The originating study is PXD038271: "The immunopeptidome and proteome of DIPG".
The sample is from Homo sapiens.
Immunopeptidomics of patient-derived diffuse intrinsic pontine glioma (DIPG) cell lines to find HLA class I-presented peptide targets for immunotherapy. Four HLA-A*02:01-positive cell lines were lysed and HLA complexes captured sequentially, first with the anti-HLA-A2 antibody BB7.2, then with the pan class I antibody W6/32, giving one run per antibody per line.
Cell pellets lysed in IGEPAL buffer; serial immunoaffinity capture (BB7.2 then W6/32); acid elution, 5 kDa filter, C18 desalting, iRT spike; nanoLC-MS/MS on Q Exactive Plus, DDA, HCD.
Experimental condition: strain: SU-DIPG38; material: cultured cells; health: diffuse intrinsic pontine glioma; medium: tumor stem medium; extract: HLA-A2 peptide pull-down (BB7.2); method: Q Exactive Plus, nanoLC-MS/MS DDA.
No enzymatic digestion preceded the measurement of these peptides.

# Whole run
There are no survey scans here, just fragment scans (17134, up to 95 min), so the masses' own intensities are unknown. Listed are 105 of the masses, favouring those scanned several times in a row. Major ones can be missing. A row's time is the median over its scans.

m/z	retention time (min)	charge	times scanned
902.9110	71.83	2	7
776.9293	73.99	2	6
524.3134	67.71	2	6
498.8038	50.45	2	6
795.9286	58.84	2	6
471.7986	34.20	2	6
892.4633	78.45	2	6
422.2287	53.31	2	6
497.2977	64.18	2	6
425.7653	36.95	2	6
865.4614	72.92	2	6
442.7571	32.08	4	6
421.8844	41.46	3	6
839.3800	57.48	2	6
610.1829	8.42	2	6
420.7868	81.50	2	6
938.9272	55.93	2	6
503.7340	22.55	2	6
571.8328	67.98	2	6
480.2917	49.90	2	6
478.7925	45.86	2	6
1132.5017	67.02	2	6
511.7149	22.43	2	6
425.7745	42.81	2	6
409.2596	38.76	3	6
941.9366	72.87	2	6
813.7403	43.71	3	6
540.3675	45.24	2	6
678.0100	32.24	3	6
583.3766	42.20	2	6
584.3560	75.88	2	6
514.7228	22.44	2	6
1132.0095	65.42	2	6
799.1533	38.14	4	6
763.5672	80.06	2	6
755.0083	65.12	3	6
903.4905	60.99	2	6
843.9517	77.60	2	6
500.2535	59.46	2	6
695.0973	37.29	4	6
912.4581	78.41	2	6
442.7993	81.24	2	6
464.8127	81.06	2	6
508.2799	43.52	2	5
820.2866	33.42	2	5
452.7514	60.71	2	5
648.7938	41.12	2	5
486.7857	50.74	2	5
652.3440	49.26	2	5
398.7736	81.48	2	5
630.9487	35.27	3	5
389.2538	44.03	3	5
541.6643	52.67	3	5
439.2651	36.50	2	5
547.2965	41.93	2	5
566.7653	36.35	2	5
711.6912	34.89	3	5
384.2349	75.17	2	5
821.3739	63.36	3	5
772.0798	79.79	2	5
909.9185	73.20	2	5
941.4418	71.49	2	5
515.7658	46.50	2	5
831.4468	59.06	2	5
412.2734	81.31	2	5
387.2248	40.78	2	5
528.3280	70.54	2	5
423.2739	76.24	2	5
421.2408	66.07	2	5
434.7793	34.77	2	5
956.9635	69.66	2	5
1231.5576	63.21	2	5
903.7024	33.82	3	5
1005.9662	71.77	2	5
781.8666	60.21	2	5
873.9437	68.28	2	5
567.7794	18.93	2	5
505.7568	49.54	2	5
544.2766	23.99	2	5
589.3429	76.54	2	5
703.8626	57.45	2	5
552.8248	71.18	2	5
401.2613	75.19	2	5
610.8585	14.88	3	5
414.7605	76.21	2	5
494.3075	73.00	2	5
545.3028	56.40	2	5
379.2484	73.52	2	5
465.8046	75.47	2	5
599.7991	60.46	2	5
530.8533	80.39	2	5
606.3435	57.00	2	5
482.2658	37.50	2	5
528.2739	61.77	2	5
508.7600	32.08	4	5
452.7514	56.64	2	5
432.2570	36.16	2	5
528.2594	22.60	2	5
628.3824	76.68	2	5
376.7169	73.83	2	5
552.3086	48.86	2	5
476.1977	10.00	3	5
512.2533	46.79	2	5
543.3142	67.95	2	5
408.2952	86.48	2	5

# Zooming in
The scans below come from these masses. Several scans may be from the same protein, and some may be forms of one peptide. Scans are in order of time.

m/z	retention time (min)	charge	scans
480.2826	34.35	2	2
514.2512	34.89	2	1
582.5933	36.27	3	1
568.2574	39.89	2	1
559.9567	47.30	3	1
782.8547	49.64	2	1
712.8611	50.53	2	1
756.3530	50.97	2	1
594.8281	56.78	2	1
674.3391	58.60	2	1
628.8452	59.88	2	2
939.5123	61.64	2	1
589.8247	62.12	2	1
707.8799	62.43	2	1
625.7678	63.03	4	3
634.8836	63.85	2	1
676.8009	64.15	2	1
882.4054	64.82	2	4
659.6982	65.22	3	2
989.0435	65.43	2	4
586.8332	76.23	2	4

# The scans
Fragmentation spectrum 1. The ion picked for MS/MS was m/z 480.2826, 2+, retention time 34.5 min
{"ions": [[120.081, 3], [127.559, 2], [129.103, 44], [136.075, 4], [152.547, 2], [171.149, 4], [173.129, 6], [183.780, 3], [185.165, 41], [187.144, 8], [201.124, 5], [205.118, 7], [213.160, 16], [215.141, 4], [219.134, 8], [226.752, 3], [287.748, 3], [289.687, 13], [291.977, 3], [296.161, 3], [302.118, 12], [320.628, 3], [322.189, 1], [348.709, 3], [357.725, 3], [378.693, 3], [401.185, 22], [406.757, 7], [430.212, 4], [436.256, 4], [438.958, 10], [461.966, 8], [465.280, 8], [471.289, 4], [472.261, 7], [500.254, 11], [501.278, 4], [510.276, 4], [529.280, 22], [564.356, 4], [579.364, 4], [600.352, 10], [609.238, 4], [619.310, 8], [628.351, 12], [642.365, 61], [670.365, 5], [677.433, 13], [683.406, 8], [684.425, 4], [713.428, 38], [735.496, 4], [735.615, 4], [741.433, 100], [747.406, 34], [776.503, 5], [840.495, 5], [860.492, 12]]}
Interpreted peaks:
| m/z | ion |
|---|---|
| 219.134 | y2 |
| 619.310 | y6 |
| 747.406 | y7 |
| 860.492 | y8 |
| 213.160 | b2 |
| 642.365 | b6 |
| 741.433 | b7 |
| 840.495 | b8 |
| 201.124 | y2-H2O |
| 683.406 | y7-CH4SO |
| 677.433 | b7-CH4SO |
| 776.503 | b8-CH4SO |
| 185.165 | a2 |
| 302.118 | int PGM[Oxidation] |
| 401.185 | int PGM[Oxidation]V |
| 430.212 | int KPGM[Oxidation] |
| 500.254 | int PGM[Oxidation]VV |
Likeliest peptide: VLKPGM[Oxidation]VVT, probability 0.98
Protein: Elongation factor 1-alpha 1 (EEF1A1, P68104) (or a close relative)

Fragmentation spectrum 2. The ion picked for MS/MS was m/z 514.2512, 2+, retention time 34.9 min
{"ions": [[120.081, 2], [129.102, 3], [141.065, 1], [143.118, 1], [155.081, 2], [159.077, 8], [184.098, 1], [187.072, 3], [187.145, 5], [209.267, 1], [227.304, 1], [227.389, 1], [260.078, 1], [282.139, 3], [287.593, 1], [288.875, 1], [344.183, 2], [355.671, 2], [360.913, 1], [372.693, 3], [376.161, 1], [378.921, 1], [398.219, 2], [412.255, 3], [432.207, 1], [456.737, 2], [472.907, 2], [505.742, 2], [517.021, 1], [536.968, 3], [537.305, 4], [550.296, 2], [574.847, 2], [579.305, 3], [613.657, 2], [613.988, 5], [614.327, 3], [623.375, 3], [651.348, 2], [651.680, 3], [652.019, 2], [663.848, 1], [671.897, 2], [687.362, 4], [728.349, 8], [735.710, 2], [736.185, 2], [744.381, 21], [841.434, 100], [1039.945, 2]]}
Interpreted peaks:
| m/z | ion |
|---|---|
| 550.296 | y4 |
| 687.362 | y5 |
| 344.183 | y5 2+ |
| 744.381 | y6 |
| 372.693 | y6 2+ |
| 841.434 | y7 |
| 456.737 | y8 2+ |
| 187.072 | b2 |
| 159.077 | a2 |
| 505.742 | precursor-NH3 2+ |
| 155.081 | int PG |
| 120.081 | imm F |
Likeliest peptide: DAPGHRDFI, probability 0.98
Protein: Elongation factor 1-alpha 1 (EEF1A1, P68104) (or a close relative)

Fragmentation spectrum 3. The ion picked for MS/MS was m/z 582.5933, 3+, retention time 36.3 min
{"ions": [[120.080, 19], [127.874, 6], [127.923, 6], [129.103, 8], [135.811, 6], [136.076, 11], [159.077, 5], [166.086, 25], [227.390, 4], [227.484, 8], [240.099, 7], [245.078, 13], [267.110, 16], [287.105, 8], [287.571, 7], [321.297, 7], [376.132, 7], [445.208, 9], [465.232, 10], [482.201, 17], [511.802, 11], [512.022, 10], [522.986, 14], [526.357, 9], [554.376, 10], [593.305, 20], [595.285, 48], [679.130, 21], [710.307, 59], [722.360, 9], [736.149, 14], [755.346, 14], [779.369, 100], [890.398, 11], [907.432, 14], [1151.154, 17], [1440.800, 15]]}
Interpreted peaks:
| m/z | ion |
|---|---|
| 166.086 | y1 |
| 593.305 | y5 |
| 722.360 | y6 |
| 779.369 | y7 |
| 907.432 | y8 |
| 267.110 | b2 |
| 482.201 | b5 |
| 595.285 | b6 |
| 710.307 | b7 |
| 755.346 | b14 2+ |
| 890.398 | y8-NH3 |
| 445.208 | y8-H2O 2+ |
| 159.077 | int AS |
| 245.078 | int DE |
| 120.080 | imm F |
Likeliest peptide: HEASGLDEQGEAREAF, probability 0.99
Protein: Cell adhesion molecule 4 (CADM4, Q8NFZ8)

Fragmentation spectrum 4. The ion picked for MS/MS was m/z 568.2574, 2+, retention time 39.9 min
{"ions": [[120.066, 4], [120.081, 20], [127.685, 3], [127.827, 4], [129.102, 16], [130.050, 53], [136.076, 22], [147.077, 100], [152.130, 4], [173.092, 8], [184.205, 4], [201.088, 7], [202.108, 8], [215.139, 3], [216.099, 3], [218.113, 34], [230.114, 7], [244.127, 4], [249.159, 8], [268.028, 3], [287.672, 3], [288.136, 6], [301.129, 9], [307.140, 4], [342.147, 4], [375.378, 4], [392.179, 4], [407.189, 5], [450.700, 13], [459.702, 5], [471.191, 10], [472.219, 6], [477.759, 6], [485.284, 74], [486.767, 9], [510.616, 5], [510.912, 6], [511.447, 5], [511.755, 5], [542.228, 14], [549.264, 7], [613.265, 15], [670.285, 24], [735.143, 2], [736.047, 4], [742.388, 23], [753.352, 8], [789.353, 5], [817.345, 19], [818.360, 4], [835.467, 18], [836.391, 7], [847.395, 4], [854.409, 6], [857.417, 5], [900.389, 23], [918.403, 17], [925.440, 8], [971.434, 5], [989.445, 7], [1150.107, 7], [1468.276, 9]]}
Interpreted peaks:
| m/z | ion |
|---|---|
| 147.077 | y1 |
| 218.113 | y2 |
| 342.147 | b3 |
| 471.191 | b4 |
| 542.228 | b5 |
| 613.265 | b6 |
| 670.285 | b7 |
| 918.403 | b9 |
| 989.445 | b10 |
| 130.050 | y1-NH3 |
| 201.088 | y2-NH3 |
| 407.189 | b4-CH4SO |
| 549.264 | b6-CH4SO |
| 753.352 | b8-CH4SO |
| 854.409 | b9-CH4SO |
| 900.389 | b9-H2O |
| 925.440 | b10-CH4SO |
| 971.434 | b10-H2O |
| 173.092 | int TA |
| 120.081 | imm F |
Likeliest peptide: PPM[Oxidation]EAAGFTAQ, probability 0.99
Protein: Elongation factor 1-alpha 1 (EEF1A1, P68104) (or a close relative)

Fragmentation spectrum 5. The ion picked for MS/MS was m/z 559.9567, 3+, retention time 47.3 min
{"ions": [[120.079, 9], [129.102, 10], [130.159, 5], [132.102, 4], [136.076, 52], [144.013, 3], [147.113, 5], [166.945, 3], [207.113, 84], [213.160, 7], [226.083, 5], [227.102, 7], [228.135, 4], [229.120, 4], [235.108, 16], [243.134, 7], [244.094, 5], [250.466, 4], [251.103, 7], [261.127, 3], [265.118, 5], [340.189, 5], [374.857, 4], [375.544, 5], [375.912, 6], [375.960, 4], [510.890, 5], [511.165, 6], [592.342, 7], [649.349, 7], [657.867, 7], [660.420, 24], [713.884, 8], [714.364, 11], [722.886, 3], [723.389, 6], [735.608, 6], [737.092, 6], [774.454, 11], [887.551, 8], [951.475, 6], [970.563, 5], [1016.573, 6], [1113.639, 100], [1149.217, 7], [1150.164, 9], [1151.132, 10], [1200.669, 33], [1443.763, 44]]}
Interpreted peaks:
| m/z | ion |
|---|---|
| 147.113 | y1 |
| 660.420 | y5 |
| 774.454 | y6 |
| 887.551 | y7 |
| 1016.573 | y8 |
| 1113.639 | y9 |
| 1200.669 | y10 |
| 657.867 | y11 2+ |
| 1443.763 | y12 |
| 235.108 | b2 |
| 129.102 | y1-H2O |
| 649.349 | y11-NH3 2+ |
| 713.884 | y12-NH3 2+ |
| 207.113 | a2 |
| 226.083 | int EN-H2O |
| 227.102 | int PE |
| 228.135 | int LN |
| 243.134 | int EL |
| 244.094 | int EN |
| 340.189 | int PEL |
| 120.079 | imm F |
| 136.076 | imm Y |
Likeliest peptide: AYENSPELNPRLFK, probability 0.99
Protein: Complex I intermediate-associated protein 30, mitochondrial (NDUFAF1, Q9Y375)

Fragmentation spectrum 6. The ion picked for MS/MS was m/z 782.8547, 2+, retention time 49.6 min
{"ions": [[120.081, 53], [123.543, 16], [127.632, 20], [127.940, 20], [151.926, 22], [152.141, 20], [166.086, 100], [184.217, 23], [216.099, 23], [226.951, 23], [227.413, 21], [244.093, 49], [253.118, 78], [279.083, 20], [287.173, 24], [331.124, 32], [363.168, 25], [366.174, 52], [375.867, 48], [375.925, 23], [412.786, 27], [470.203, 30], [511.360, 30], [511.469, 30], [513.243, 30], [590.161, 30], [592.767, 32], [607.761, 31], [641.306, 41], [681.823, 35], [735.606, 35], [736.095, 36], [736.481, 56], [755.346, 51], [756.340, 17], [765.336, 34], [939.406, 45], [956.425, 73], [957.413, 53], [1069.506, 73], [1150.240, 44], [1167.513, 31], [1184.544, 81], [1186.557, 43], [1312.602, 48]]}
Interpreted peaks:
| m/z | ion |
|---|---|
| 166.086 | y1 |
| 253.118 | y2 |
| 366.174 | b3 |
| 513.243 | b4 |
| 641.306 | b5 |
| 755.346 | b6 |
| 956.425 | b8 |
| 1069.506 | b9 |
| 1184.544 | b10 |
| 592.767 | b10 2+ |
| 1312.602 | b11 |
| 363.168 | y3-H2O |
| 939.406 | b8-NH3 |
| 470.203 | b8-NH3 2+ |
| 1167.513 | b10-NH3 |
| 216.099 | int QS |
| 244.093 | int DQ |
| 331.124 | int DQS |
| 120.081 | imm F |
Likeliest peptide: LDHFQNSNIDQSF, probability 0.99
Protein: ADP-ribosylation factor GTPase-activating protein 1 (ARFGAP1, Q8N6T3)

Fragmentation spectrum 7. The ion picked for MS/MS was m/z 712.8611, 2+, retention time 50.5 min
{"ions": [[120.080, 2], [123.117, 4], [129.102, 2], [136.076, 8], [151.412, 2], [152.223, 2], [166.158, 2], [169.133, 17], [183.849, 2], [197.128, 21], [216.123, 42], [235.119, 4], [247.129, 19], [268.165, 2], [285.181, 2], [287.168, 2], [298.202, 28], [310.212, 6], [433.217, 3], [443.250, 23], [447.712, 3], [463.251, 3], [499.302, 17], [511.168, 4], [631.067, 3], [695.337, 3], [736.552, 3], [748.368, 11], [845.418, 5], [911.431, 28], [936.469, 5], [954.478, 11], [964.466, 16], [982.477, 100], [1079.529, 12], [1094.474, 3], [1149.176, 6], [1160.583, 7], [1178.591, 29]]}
Interpreted peaks:
| m/z | ion |
|---|---|
| 247.129 | y2 |
| 443.250 | y4 |
| 235.119 | b2 |
| 748.368 | b8 |
| 911.431 | b9 |
| 982.477 | b10 |
| 1079.529 | b11 |
| 1178.591 | b12 |
| 447.712 | b9-NH3 2+ |
| 964.466 | b10-H2O |
| 1160.583 | b12-H2O |
| 954.478 | a10 |
| 169.133 | int PV-CO |
| 197.128 | int PV |
| 268.165 | int APV |
| 310.212 | int PVL |
| 136.076 | imm Y |
Likeliest peptide: HPGQISAGYAPVLD, probability 0.90
Protein: Elongation factor 1-alpha 1 (EEF1A1, P68104) (or a close relative)

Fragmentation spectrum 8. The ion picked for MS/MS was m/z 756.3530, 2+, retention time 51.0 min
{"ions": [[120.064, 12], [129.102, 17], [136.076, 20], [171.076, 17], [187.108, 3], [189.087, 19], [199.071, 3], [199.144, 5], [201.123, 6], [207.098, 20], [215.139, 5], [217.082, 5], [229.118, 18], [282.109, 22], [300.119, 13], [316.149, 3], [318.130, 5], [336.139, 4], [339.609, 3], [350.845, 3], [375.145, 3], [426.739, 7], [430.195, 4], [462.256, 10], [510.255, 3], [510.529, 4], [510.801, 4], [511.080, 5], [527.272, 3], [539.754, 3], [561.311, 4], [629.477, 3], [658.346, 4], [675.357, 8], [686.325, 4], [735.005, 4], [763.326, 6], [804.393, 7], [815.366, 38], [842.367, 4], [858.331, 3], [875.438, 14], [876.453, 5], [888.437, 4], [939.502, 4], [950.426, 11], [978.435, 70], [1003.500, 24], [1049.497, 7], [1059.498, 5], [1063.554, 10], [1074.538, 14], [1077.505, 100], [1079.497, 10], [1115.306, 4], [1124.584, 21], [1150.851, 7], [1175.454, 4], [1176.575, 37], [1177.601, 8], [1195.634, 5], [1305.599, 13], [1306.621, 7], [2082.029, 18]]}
Interpreted peaks:
| m/z | ion |
|---|---|
| 120.064 | y1 |
| 207.098 | y2 |
| 336.139 | y3 |
| 686.325 | b7 |
| 815.366 | b8 |
| 978.435 | b9 |
| 1077.505 | b10 |
| 1176.575 | b11 |
| 1305.599 | b12 |
| 189.087 | y2-H2O |
| 318.130 | y3-H2O |
| 1059.498 | b10-H2O |
| 199.071 | int ES-H2O |
| 199.144 | int VV |
| 201.123 | int VE-CO |
| 217.082 | int ES |
| 229.118 | int VE |
| 316.149 | int VES |
| 136.076 | imm Y |
Likeliest peptide: KWGDAGAEYVVEST, probability 0.99
Protein: Glyceraldehyde-3-phosphate dehydrogenase (GAPDH, P04406)

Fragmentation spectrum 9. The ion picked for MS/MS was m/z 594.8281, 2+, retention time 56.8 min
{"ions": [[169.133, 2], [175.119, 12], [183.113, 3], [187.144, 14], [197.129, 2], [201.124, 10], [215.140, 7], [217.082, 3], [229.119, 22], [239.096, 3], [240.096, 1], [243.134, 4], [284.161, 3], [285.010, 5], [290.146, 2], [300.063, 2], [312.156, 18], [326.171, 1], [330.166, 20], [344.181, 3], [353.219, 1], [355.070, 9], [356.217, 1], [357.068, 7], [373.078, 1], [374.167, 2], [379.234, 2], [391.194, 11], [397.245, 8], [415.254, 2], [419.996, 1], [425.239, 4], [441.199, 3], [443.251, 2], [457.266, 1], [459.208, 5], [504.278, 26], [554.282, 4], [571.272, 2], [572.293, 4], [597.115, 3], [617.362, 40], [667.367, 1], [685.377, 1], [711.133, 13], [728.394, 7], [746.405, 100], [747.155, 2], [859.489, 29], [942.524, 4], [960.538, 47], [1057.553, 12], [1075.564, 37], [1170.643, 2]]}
Interpreted peaks:
| m/z | ion |
|---|---|
| 175.119 | y1 |
| 290.146 | y2 |
| 391.194 | y3 |
| 504.278 | y4 |
| 617.362 | y5 |
| 746.405 | y6 |
| 859.489 | y7 |
| 960.538 | y8 |
| 1075.564 | y9 |
| 229.119 | b2 |
| 330.166 | b3 |
| 443.251 | b4 |
| 572.293 | b5 |
| 685.377 | b6 |
| 374.167 | y3-NH3 |
| 728.394 | y6-H2O |
| 942.524 | y8-H2O |
| 1057.553 | y9-H2O |
| 312.156 | b3-H2O |
| 425.239 | b4-H2O |
| 554.282 | b5-H2O |
| 667.367 | b6-H2O |
| 201.124 | a2 |
| 415.254 | a4 |
| 187.144 | int TI-CO |
| 197.129 | int TI-H2O |
| 215.140 | int TI |
| 217.082 | int DT |
| 243.134 | int IE |
| 326.171 | int TIE-H2O |
| 344.181 | int TIE |
| 356.217 | int IEI |
| 457.266 | int TIEI |
| 459.208 | int DTIE |
Likeliest peptide: IDTIEIITDR, probability 0.99
Protein: Heterogeneous nuclear ribonucleoproteins A2/B1 (HNRNPA2B1, P22626)

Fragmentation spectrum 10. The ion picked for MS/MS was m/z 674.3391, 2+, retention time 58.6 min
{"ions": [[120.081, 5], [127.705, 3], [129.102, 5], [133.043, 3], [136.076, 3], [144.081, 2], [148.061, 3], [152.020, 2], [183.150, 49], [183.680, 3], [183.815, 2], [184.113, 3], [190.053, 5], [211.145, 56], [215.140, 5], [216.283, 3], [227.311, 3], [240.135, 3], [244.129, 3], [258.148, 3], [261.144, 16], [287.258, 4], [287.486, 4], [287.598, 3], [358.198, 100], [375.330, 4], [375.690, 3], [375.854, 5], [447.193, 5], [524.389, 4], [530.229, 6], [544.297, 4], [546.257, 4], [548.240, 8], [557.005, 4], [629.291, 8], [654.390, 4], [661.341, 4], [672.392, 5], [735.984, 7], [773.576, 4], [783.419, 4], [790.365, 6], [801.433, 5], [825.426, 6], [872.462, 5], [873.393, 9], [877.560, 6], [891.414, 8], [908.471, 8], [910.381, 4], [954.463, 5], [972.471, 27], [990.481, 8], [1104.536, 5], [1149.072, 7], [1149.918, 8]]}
Interpreted peaks:
| m/z | ion |
|---|---|
| 148.061 | y1 |
| 261.144 | y2 |
| 358.198 | y3 |
| 190.053 | b1 |
| 447.193 | b3 |
| 548.240 | b4 |
| 790.365 | b6 |
| 891.414 | b7 |
| 990.481 | b8 |
| 530.229 | b4-H2O |
| 972.471 | b8-H2O |
| 183.150 | int PL-CO |
| 211.145 | int PL |
| 215.140 | int TL |
Likeliest peptide: [Acetyl]-M[Oxidation]EKTLETVPLE, probability 0.99
Protein: Heterogeneous nuclear ribonucleoproteins A2/B1 (HNRNPA2B1, P22626)

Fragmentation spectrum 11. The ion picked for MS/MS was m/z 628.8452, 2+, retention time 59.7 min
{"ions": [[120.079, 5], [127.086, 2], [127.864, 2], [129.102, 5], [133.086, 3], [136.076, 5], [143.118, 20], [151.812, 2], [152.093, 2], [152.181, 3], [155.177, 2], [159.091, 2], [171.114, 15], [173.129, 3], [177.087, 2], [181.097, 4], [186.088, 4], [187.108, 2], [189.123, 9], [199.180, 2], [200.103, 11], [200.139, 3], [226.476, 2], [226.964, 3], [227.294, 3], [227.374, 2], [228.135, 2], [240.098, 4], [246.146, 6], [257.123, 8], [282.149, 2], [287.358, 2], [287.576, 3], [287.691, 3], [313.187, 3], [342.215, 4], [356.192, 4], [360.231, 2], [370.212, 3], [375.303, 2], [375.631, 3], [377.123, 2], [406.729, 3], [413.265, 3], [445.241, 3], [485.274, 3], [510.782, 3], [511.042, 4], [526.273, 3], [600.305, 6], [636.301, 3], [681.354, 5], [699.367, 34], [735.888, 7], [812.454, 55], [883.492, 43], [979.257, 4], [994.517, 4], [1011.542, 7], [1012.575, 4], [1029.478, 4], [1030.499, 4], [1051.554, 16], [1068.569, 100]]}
Interpreted peaks:
| m/z | ion |
|---|---|
| 189.123 | y2 |
| 246.146 | y3 |
| 445.241 | y5 |
| 485.274 | b4 |
| 600.305 | b5 |
| 699.367 | b6 |
| 812.454 | b7 |
| 406.729 | b7 2+ |
| 883.492 | b8 |
| 1011.542 | b9 |
| 1068.569 | b10 |
| 171.114 | y2-H2O |
| 228.135 | y3-H2O |
| 356.192 | y4-H2O |
| 681.354 | b6-H2O |
| 994.517 | b9-NH3 |
| 1051.554 | b10-NH3 |
| 526.273 | b10-NH3 2+ |
| 186.088 | int QG |
| 200.103 | int AQ |
| 257.123 | int AQG |
| 313.187 | int IAQ |
Likeliest peptide: KNIEDVIAQGIG, probability 0.99
Protein: Large ribosomal subunit protein P2 (RPLP2, P05387)

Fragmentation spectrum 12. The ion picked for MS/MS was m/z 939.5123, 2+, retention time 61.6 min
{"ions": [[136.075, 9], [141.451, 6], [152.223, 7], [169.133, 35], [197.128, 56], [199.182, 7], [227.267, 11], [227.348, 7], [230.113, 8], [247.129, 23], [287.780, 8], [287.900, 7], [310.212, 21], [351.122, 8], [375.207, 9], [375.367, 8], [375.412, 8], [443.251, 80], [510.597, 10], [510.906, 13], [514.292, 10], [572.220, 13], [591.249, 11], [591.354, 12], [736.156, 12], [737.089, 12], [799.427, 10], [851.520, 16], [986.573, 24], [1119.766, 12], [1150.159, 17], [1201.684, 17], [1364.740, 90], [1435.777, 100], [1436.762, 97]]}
Compared with scan 7, the neutral mass is about 453.30 Da heavier. Recurring here: scan 7's y2 and y4. Shifted by that mass: scan 7's b8 to 1201.684 (b12 here), b9 to 1364.740 (b13 here), b10 to 1435.777 (b14 here).
Interpreted peaks:
| m/z | ion |
|---|---|
| 247.129 | y2 |
| 443.251 | y4 |
| 514.292 | y5 |
| 591.354 | b5 |
| 986.573 | b9 |
| 1201.684 | b12 |
| 1364.740 | b13 |
| 1435.777 | b14 |
| 199.182 | a2 |
| 169.133 | int PV-CO |
| 197.128 | int PV |
| 310.212 | int PVL |
| 136.075 | imm Y |
Likeliest peptide: IILNHPGQISAGYAPVLD, probability 0.90
Protein: Elongation factor 1-alpha 1 (EEF1A1, P68104) (or a close relative)

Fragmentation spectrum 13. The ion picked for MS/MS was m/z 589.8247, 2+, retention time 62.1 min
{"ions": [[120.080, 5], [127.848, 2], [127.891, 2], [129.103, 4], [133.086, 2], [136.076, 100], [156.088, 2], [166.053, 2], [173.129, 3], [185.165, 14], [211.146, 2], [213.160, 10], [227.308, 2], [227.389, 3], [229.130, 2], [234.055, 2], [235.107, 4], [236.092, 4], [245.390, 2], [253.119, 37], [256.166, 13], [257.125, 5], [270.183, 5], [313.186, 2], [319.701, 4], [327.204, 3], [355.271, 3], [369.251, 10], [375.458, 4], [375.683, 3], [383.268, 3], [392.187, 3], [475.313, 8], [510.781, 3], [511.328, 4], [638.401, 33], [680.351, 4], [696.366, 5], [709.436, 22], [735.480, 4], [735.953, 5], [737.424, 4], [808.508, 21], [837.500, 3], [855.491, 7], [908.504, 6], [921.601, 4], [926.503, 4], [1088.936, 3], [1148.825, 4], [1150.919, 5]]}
Interpreted peaks:
| m/z | ion |
|---|---|
| 253.119 | y2 |
| 213.160 | b2 |
| 270.183 | b3 |
| 383.268 | b4 |
| 855.491 | b10 |
| 235.107 | y2-H2O |
| 709.436 | b8-H2O |
| 908.504 | b11-H2O |
| 185.165 | a2 |
| 355.271 | a4 |
| 257.125 | int GAGA |
| 136.076 | imm Y |
Likeliest peptide: IVGLSTVGAGAYA, probability 0.90
Protein: Apoptosis-inducing factor 1, mitochondrial (AIFM1, O95831)

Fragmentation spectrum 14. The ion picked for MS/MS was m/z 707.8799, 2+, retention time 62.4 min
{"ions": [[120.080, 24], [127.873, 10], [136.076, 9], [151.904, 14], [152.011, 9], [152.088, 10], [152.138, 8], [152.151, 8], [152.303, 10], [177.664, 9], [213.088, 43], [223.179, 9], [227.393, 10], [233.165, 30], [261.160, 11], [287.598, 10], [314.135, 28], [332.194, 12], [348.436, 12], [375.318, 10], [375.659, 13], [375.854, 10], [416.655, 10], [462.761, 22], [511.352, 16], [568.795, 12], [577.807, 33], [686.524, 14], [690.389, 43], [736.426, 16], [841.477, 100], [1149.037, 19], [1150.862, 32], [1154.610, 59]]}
Interpreted peaks:
| m/z | ion |
|---|---|
| 332.194 | y3 |
| 841.477 | y8 |
| 577.807 | y11 2+ |
| 261.160 | b2 |
| 1154.610 | b11 |
| 462.761 | y9-H2O 2+ |
| 568.795 | y11-H2O 2+ |
| 233.165 | a2 |
| 213.088 | int PD |
| 314.135 | int PDT |
| 120.080 | imm F |
Likeliest peptide: LFPDTPLALDANK, probability 0.80
Protein: Interleukin enhancer-binding factor 3 (ILF3, Q12906), if the peptide is right

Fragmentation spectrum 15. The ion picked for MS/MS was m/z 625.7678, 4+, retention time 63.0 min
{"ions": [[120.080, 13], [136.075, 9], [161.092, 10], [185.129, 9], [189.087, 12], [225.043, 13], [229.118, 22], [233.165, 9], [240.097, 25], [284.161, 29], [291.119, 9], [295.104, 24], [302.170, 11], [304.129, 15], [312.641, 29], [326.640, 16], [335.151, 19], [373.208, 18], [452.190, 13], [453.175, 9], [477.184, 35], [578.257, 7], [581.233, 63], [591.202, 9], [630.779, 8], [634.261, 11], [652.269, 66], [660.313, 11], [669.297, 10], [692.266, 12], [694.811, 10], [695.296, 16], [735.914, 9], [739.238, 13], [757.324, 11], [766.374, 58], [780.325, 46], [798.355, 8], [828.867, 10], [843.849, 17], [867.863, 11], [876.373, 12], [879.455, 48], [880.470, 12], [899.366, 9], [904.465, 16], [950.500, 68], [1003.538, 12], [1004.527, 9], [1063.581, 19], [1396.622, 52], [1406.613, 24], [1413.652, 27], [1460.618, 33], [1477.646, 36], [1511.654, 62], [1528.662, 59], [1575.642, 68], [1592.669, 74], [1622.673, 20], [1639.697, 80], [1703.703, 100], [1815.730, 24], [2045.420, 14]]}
Interpreted peaks: nothing assigned
Likeliest peptide: unassigned

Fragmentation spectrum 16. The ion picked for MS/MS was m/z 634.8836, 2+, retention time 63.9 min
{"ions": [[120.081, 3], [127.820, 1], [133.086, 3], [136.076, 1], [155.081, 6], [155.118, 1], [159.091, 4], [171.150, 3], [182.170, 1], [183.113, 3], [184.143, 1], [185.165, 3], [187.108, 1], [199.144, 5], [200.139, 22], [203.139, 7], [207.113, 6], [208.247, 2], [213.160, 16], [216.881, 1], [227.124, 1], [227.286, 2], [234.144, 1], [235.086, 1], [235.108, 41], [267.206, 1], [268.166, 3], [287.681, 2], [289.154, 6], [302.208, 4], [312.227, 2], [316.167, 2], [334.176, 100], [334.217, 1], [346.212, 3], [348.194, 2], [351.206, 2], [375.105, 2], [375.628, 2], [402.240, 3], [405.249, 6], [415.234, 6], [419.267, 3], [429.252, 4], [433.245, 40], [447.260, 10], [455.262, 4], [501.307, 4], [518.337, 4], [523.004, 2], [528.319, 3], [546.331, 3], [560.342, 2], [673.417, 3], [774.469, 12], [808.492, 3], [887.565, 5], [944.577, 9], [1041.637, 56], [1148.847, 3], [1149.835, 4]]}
Interpreted peaks:
| m/z | ion |
|---|---|
| 234.144 | y2 |
| 447.260 | y4 |
| 560.342 | y5 |
| 673.417 | y6 |
| 774.469 | y7 |
| 887.565 | y8 |
| 944.577 | y9 |
| 1041.637 | y10 |
| 429.252 | y4-H2O |
| 200.139 | a2 |
| 268.166 | int IPG |
Likeliest peptide: NIPGITLLNVSK, probability 0.98
Protein: Large ribosomal subunit protein uL4 (RPL4, P36578)

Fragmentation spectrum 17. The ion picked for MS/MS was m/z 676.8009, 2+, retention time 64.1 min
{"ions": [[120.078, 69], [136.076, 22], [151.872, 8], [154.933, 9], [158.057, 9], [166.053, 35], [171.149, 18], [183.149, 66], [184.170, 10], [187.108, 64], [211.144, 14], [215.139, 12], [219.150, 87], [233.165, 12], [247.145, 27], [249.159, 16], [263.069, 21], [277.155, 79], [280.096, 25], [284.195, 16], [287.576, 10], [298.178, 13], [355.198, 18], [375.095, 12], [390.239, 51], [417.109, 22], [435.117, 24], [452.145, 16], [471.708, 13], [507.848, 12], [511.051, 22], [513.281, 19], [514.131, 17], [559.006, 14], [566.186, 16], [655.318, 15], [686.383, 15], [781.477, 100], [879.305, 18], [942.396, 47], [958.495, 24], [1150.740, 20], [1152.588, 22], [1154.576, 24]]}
Interpreted peaks:
| m/z | ion |
|---|---|
| 166.053 | y1 |
| 280.096 | y2 |
| 452.145 | y4 |
| 566.186 | y5 |
| 247.145 | b2 |
| 263.069 | y2-NH3 |
| 435.117 | y4-NH3 |
| 879.305 | y8-NH3 |
| 219.150 | a2 |
| 298.178 | int PIS |
| 355.198 | int PISG |
| 655.318 | int PISGWN |
| 120.078 | imm F |
Likeliest peptide: FVPISGWNGDNM[Oxidation], probability 0.99
Protein: Elongation factor 1-alpha 1 (EEF1A1, P68104) (or a close relative)

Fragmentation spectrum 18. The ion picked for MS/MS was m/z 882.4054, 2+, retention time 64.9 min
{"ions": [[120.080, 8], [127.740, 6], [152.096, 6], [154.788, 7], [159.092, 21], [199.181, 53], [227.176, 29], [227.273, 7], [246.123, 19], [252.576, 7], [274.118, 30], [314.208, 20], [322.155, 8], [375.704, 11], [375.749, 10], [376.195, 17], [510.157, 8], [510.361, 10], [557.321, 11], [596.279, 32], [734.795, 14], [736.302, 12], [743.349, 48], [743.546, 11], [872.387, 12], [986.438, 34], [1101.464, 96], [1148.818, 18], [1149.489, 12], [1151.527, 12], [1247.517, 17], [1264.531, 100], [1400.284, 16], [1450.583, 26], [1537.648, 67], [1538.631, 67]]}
Interpreted peaks:
| m/z | ion |
|---|---|
| 376.195 | y3 |
| 596.279 | y5 |
| 743.349 | y6 |
| 872.387 | y7 |
| 986.438 | y8 |
| 1101.464 | y9 |
| 1264.531 | y10 |
| 1537.648 | y12 |
| 227.176 | b2 |
| 314.208 | b3 |
| 1247.517 | y10-NH3 |
| 199.181 | a2 |
| 246.123 | int SW-CO |
| 274.118 | int SW |
| 120.080 | imm F |
| 159.092 | imm W |
Likeliest peptide: LISWYDNEFGYSNR, probability 0.99
Protein: Glyceraldehyde-3-phosphate dehydrogenase (GAPDH, P04406)

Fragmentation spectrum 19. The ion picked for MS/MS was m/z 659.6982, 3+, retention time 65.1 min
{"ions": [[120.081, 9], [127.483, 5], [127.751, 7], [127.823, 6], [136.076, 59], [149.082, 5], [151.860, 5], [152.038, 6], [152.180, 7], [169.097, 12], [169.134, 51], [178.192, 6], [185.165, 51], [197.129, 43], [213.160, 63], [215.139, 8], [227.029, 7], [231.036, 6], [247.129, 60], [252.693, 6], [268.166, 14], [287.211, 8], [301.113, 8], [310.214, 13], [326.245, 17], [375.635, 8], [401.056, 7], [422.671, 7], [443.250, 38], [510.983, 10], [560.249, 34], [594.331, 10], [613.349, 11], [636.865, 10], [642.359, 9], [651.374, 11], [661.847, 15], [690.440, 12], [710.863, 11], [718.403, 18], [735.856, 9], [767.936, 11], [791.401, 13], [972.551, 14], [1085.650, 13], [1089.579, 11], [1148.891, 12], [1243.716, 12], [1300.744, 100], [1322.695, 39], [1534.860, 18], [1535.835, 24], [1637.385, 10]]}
Against scan 12, the neutral mass is about 99.06 Da heavier. The peaks in common include that scan's y2 and y4. Moved by the same mass: that scan's b9 to 1085.650 (b10 here), b12 to 1300.744 (b13 here), b14 to 1534.860 (b15 here).
Interpreted peaks:
| m/z | ion |
|---|---|
| 247.129 | y2 |
| 443.250 | y4 |
| 213.160 | b2 |
| 326.245 | b3 |
| 690.440 | b6 |
| 972.551 | b9 |
| 1085.650 | b10 |
| 1243.716 | b12 |
| 1300.744 | b13 |
| 1534.860 | b15 |
| 767.936 | b15 2+ |
| 613.349 | b12-H2O 2+ |
| 642.359 | b13-NH3 2+ |
| 185.165 | a2 |
| 169.097 | int AP |
| 169.134 | int PV-CO |
| 197.129 | int PV |
| 268.166 | int APV |
| 310.214 | int PVL |
| 136.076 | imm Y |
Likeliest peptide: VIILNHPGQISAGYAPVLD, probability 0.99
Protein: Elongation factor 1-alpha 1 (EEF1A1, P68104) (or a close relative)

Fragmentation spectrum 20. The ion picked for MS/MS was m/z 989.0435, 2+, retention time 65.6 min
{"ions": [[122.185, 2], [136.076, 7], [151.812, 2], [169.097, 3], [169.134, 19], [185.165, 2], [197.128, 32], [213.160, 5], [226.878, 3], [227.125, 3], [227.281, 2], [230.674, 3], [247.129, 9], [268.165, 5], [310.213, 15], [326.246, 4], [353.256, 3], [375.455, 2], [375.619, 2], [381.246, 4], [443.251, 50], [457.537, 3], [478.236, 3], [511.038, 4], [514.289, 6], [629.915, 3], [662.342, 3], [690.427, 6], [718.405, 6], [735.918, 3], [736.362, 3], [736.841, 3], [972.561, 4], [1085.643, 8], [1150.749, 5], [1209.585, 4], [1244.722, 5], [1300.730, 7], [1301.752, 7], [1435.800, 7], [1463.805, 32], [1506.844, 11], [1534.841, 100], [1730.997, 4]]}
Same neutral mass as scan 19, at another charge and at about the same time. Recurring here: that scan's b3, b6, b9, b10, b13, b15, y2 and y4.
Interpreted peaks:
| m/z | ion |
|---|---|
| 247.129 | y2 |
| 443.251 | y4 |
| 514.289 | y5 |
| 213.160 | b2 |
| 326.246 | b3 |
| 690.427 | b6 |
| 972.561 | b9 |
| 1085.643 | b10 |
| 1300.730 | b13 |
| 1463.805 | b14 |
| 1534.841 | b15 |
| 185.165 | a2 |
| 1435.800 | a14 |
| 1506.844 | a15 |
| 169.097 | int AP |
| 169.134 | int PV-CO |
| 197.128 | int PV |
| 268.165 | int APV |
| 310.213 | int PVL |
| 136.076 | imm Y |
Likeliest peptide: VIILNHPGQISAGYAPVLD, probability 0.99
Protein: Elongation factor 1-alpha 1 (EEF1A1, P68104) (or a close relative)

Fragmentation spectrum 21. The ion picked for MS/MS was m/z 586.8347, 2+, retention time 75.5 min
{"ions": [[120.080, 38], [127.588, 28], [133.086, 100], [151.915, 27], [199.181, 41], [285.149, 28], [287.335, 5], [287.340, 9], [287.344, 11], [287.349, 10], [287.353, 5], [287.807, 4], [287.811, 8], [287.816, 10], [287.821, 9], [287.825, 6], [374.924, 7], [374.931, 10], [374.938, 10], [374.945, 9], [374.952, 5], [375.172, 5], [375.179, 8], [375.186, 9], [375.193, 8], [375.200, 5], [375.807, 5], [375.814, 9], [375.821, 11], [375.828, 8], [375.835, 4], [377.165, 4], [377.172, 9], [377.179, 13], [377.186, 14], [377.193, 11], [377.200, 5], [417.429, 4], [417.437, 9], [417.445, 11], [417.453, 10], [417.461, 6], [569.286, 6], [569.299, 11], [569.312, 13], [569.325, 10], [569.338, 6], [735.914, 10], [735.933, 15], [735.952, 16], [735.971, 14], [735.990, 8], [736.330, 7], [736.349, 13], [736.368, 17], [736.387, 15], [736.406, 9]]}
Interpreted peaks: nothing assigned
Likeliest peptide: unidentified

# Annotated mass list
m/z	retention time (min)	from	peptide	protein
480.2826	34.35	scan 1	VLKPGM[Oxidation]VVT	EEF1A1 (or a close relative)
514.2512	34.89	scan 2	DAPGHRDFI	EEF1A1 (or a close relative)
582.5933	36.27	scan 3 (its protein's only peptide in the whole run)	HEASGLDEQGEAREAF	CADM4 (rests on one peptide)
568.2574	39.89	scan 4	PPM[Oxidation]EAAGFTAQ	EEF1A1 (or a close relative)
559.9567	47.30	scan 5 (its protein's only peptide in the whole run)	AYENSPELNPRLFK	NDUFAF1 (rests on one peptide)
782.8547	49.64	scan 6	LDHFQNSNIDQSF	ARFGAP1
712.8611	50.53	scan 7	HPGQISAGYAPVLD	EEF1A1 (or a close relative)
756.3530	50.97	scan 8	KWGDAGAEYVVEST	GAPDH
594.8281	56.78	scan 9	IDTIEIITDR	HNRNPA2B1
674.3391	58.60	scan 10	[Acetyl]-M[Oxidation]EKTLETVPLE	HNRNPA2B1
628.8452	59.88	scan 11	KNIEDVIAQGIG	RPLP2
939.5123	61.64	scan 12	IILNHPGQISAGYAPVLD	EEF1A1 (or a close relative)
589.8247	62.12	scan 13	IVGLSTVGAGAYA	AIFM1
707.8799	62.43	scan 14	LFPDTPLALDANK (uncertain)	ILF3, if the peptide is right
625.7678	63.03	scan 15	unknown	-
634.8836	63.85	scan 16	NIPGITLLNVSK	RPL4
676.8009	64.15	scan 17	FVPISGWNGDNM[Oxidation]	EEF1A1 (or a close relative)
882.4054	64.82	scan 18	LISWYDNEFGYSNR	GAPDH
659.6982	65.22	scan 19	VIILNHPGQISAGYAPVLD	EEF1A1 (or a close relative)
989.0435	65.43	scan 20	VIILNHPGQISAGYAPVLD	EEF1A1 (or a close relative)
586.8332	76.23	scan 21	unknown	-

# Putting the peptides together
- Scans 1, 2, 4, 7, 12, 17, 19 and 20: 7 peptides of Elongation factor 1-alpha 1 (EEF1A1, P68104). These scans cover residues 91-99, 190-201, 271-279 and 333-362 of its 462 residues. Each could also come from a close relative.
- Scans 8 and 18: 2 peptides of Glyceraldehyde-3-phosphate dehydrogenase (GAPDH, P04406). These scans cover residues 86-99 and 310-323 of its 335 residues.
- Scans 9 and 10: 2 peptides of Heterogeneous nuclear ribonucleoproteins A2/B1 (HNRNPA2B1, P22626). These scans cover residues 1-11 and 138-147 of its 353 residues.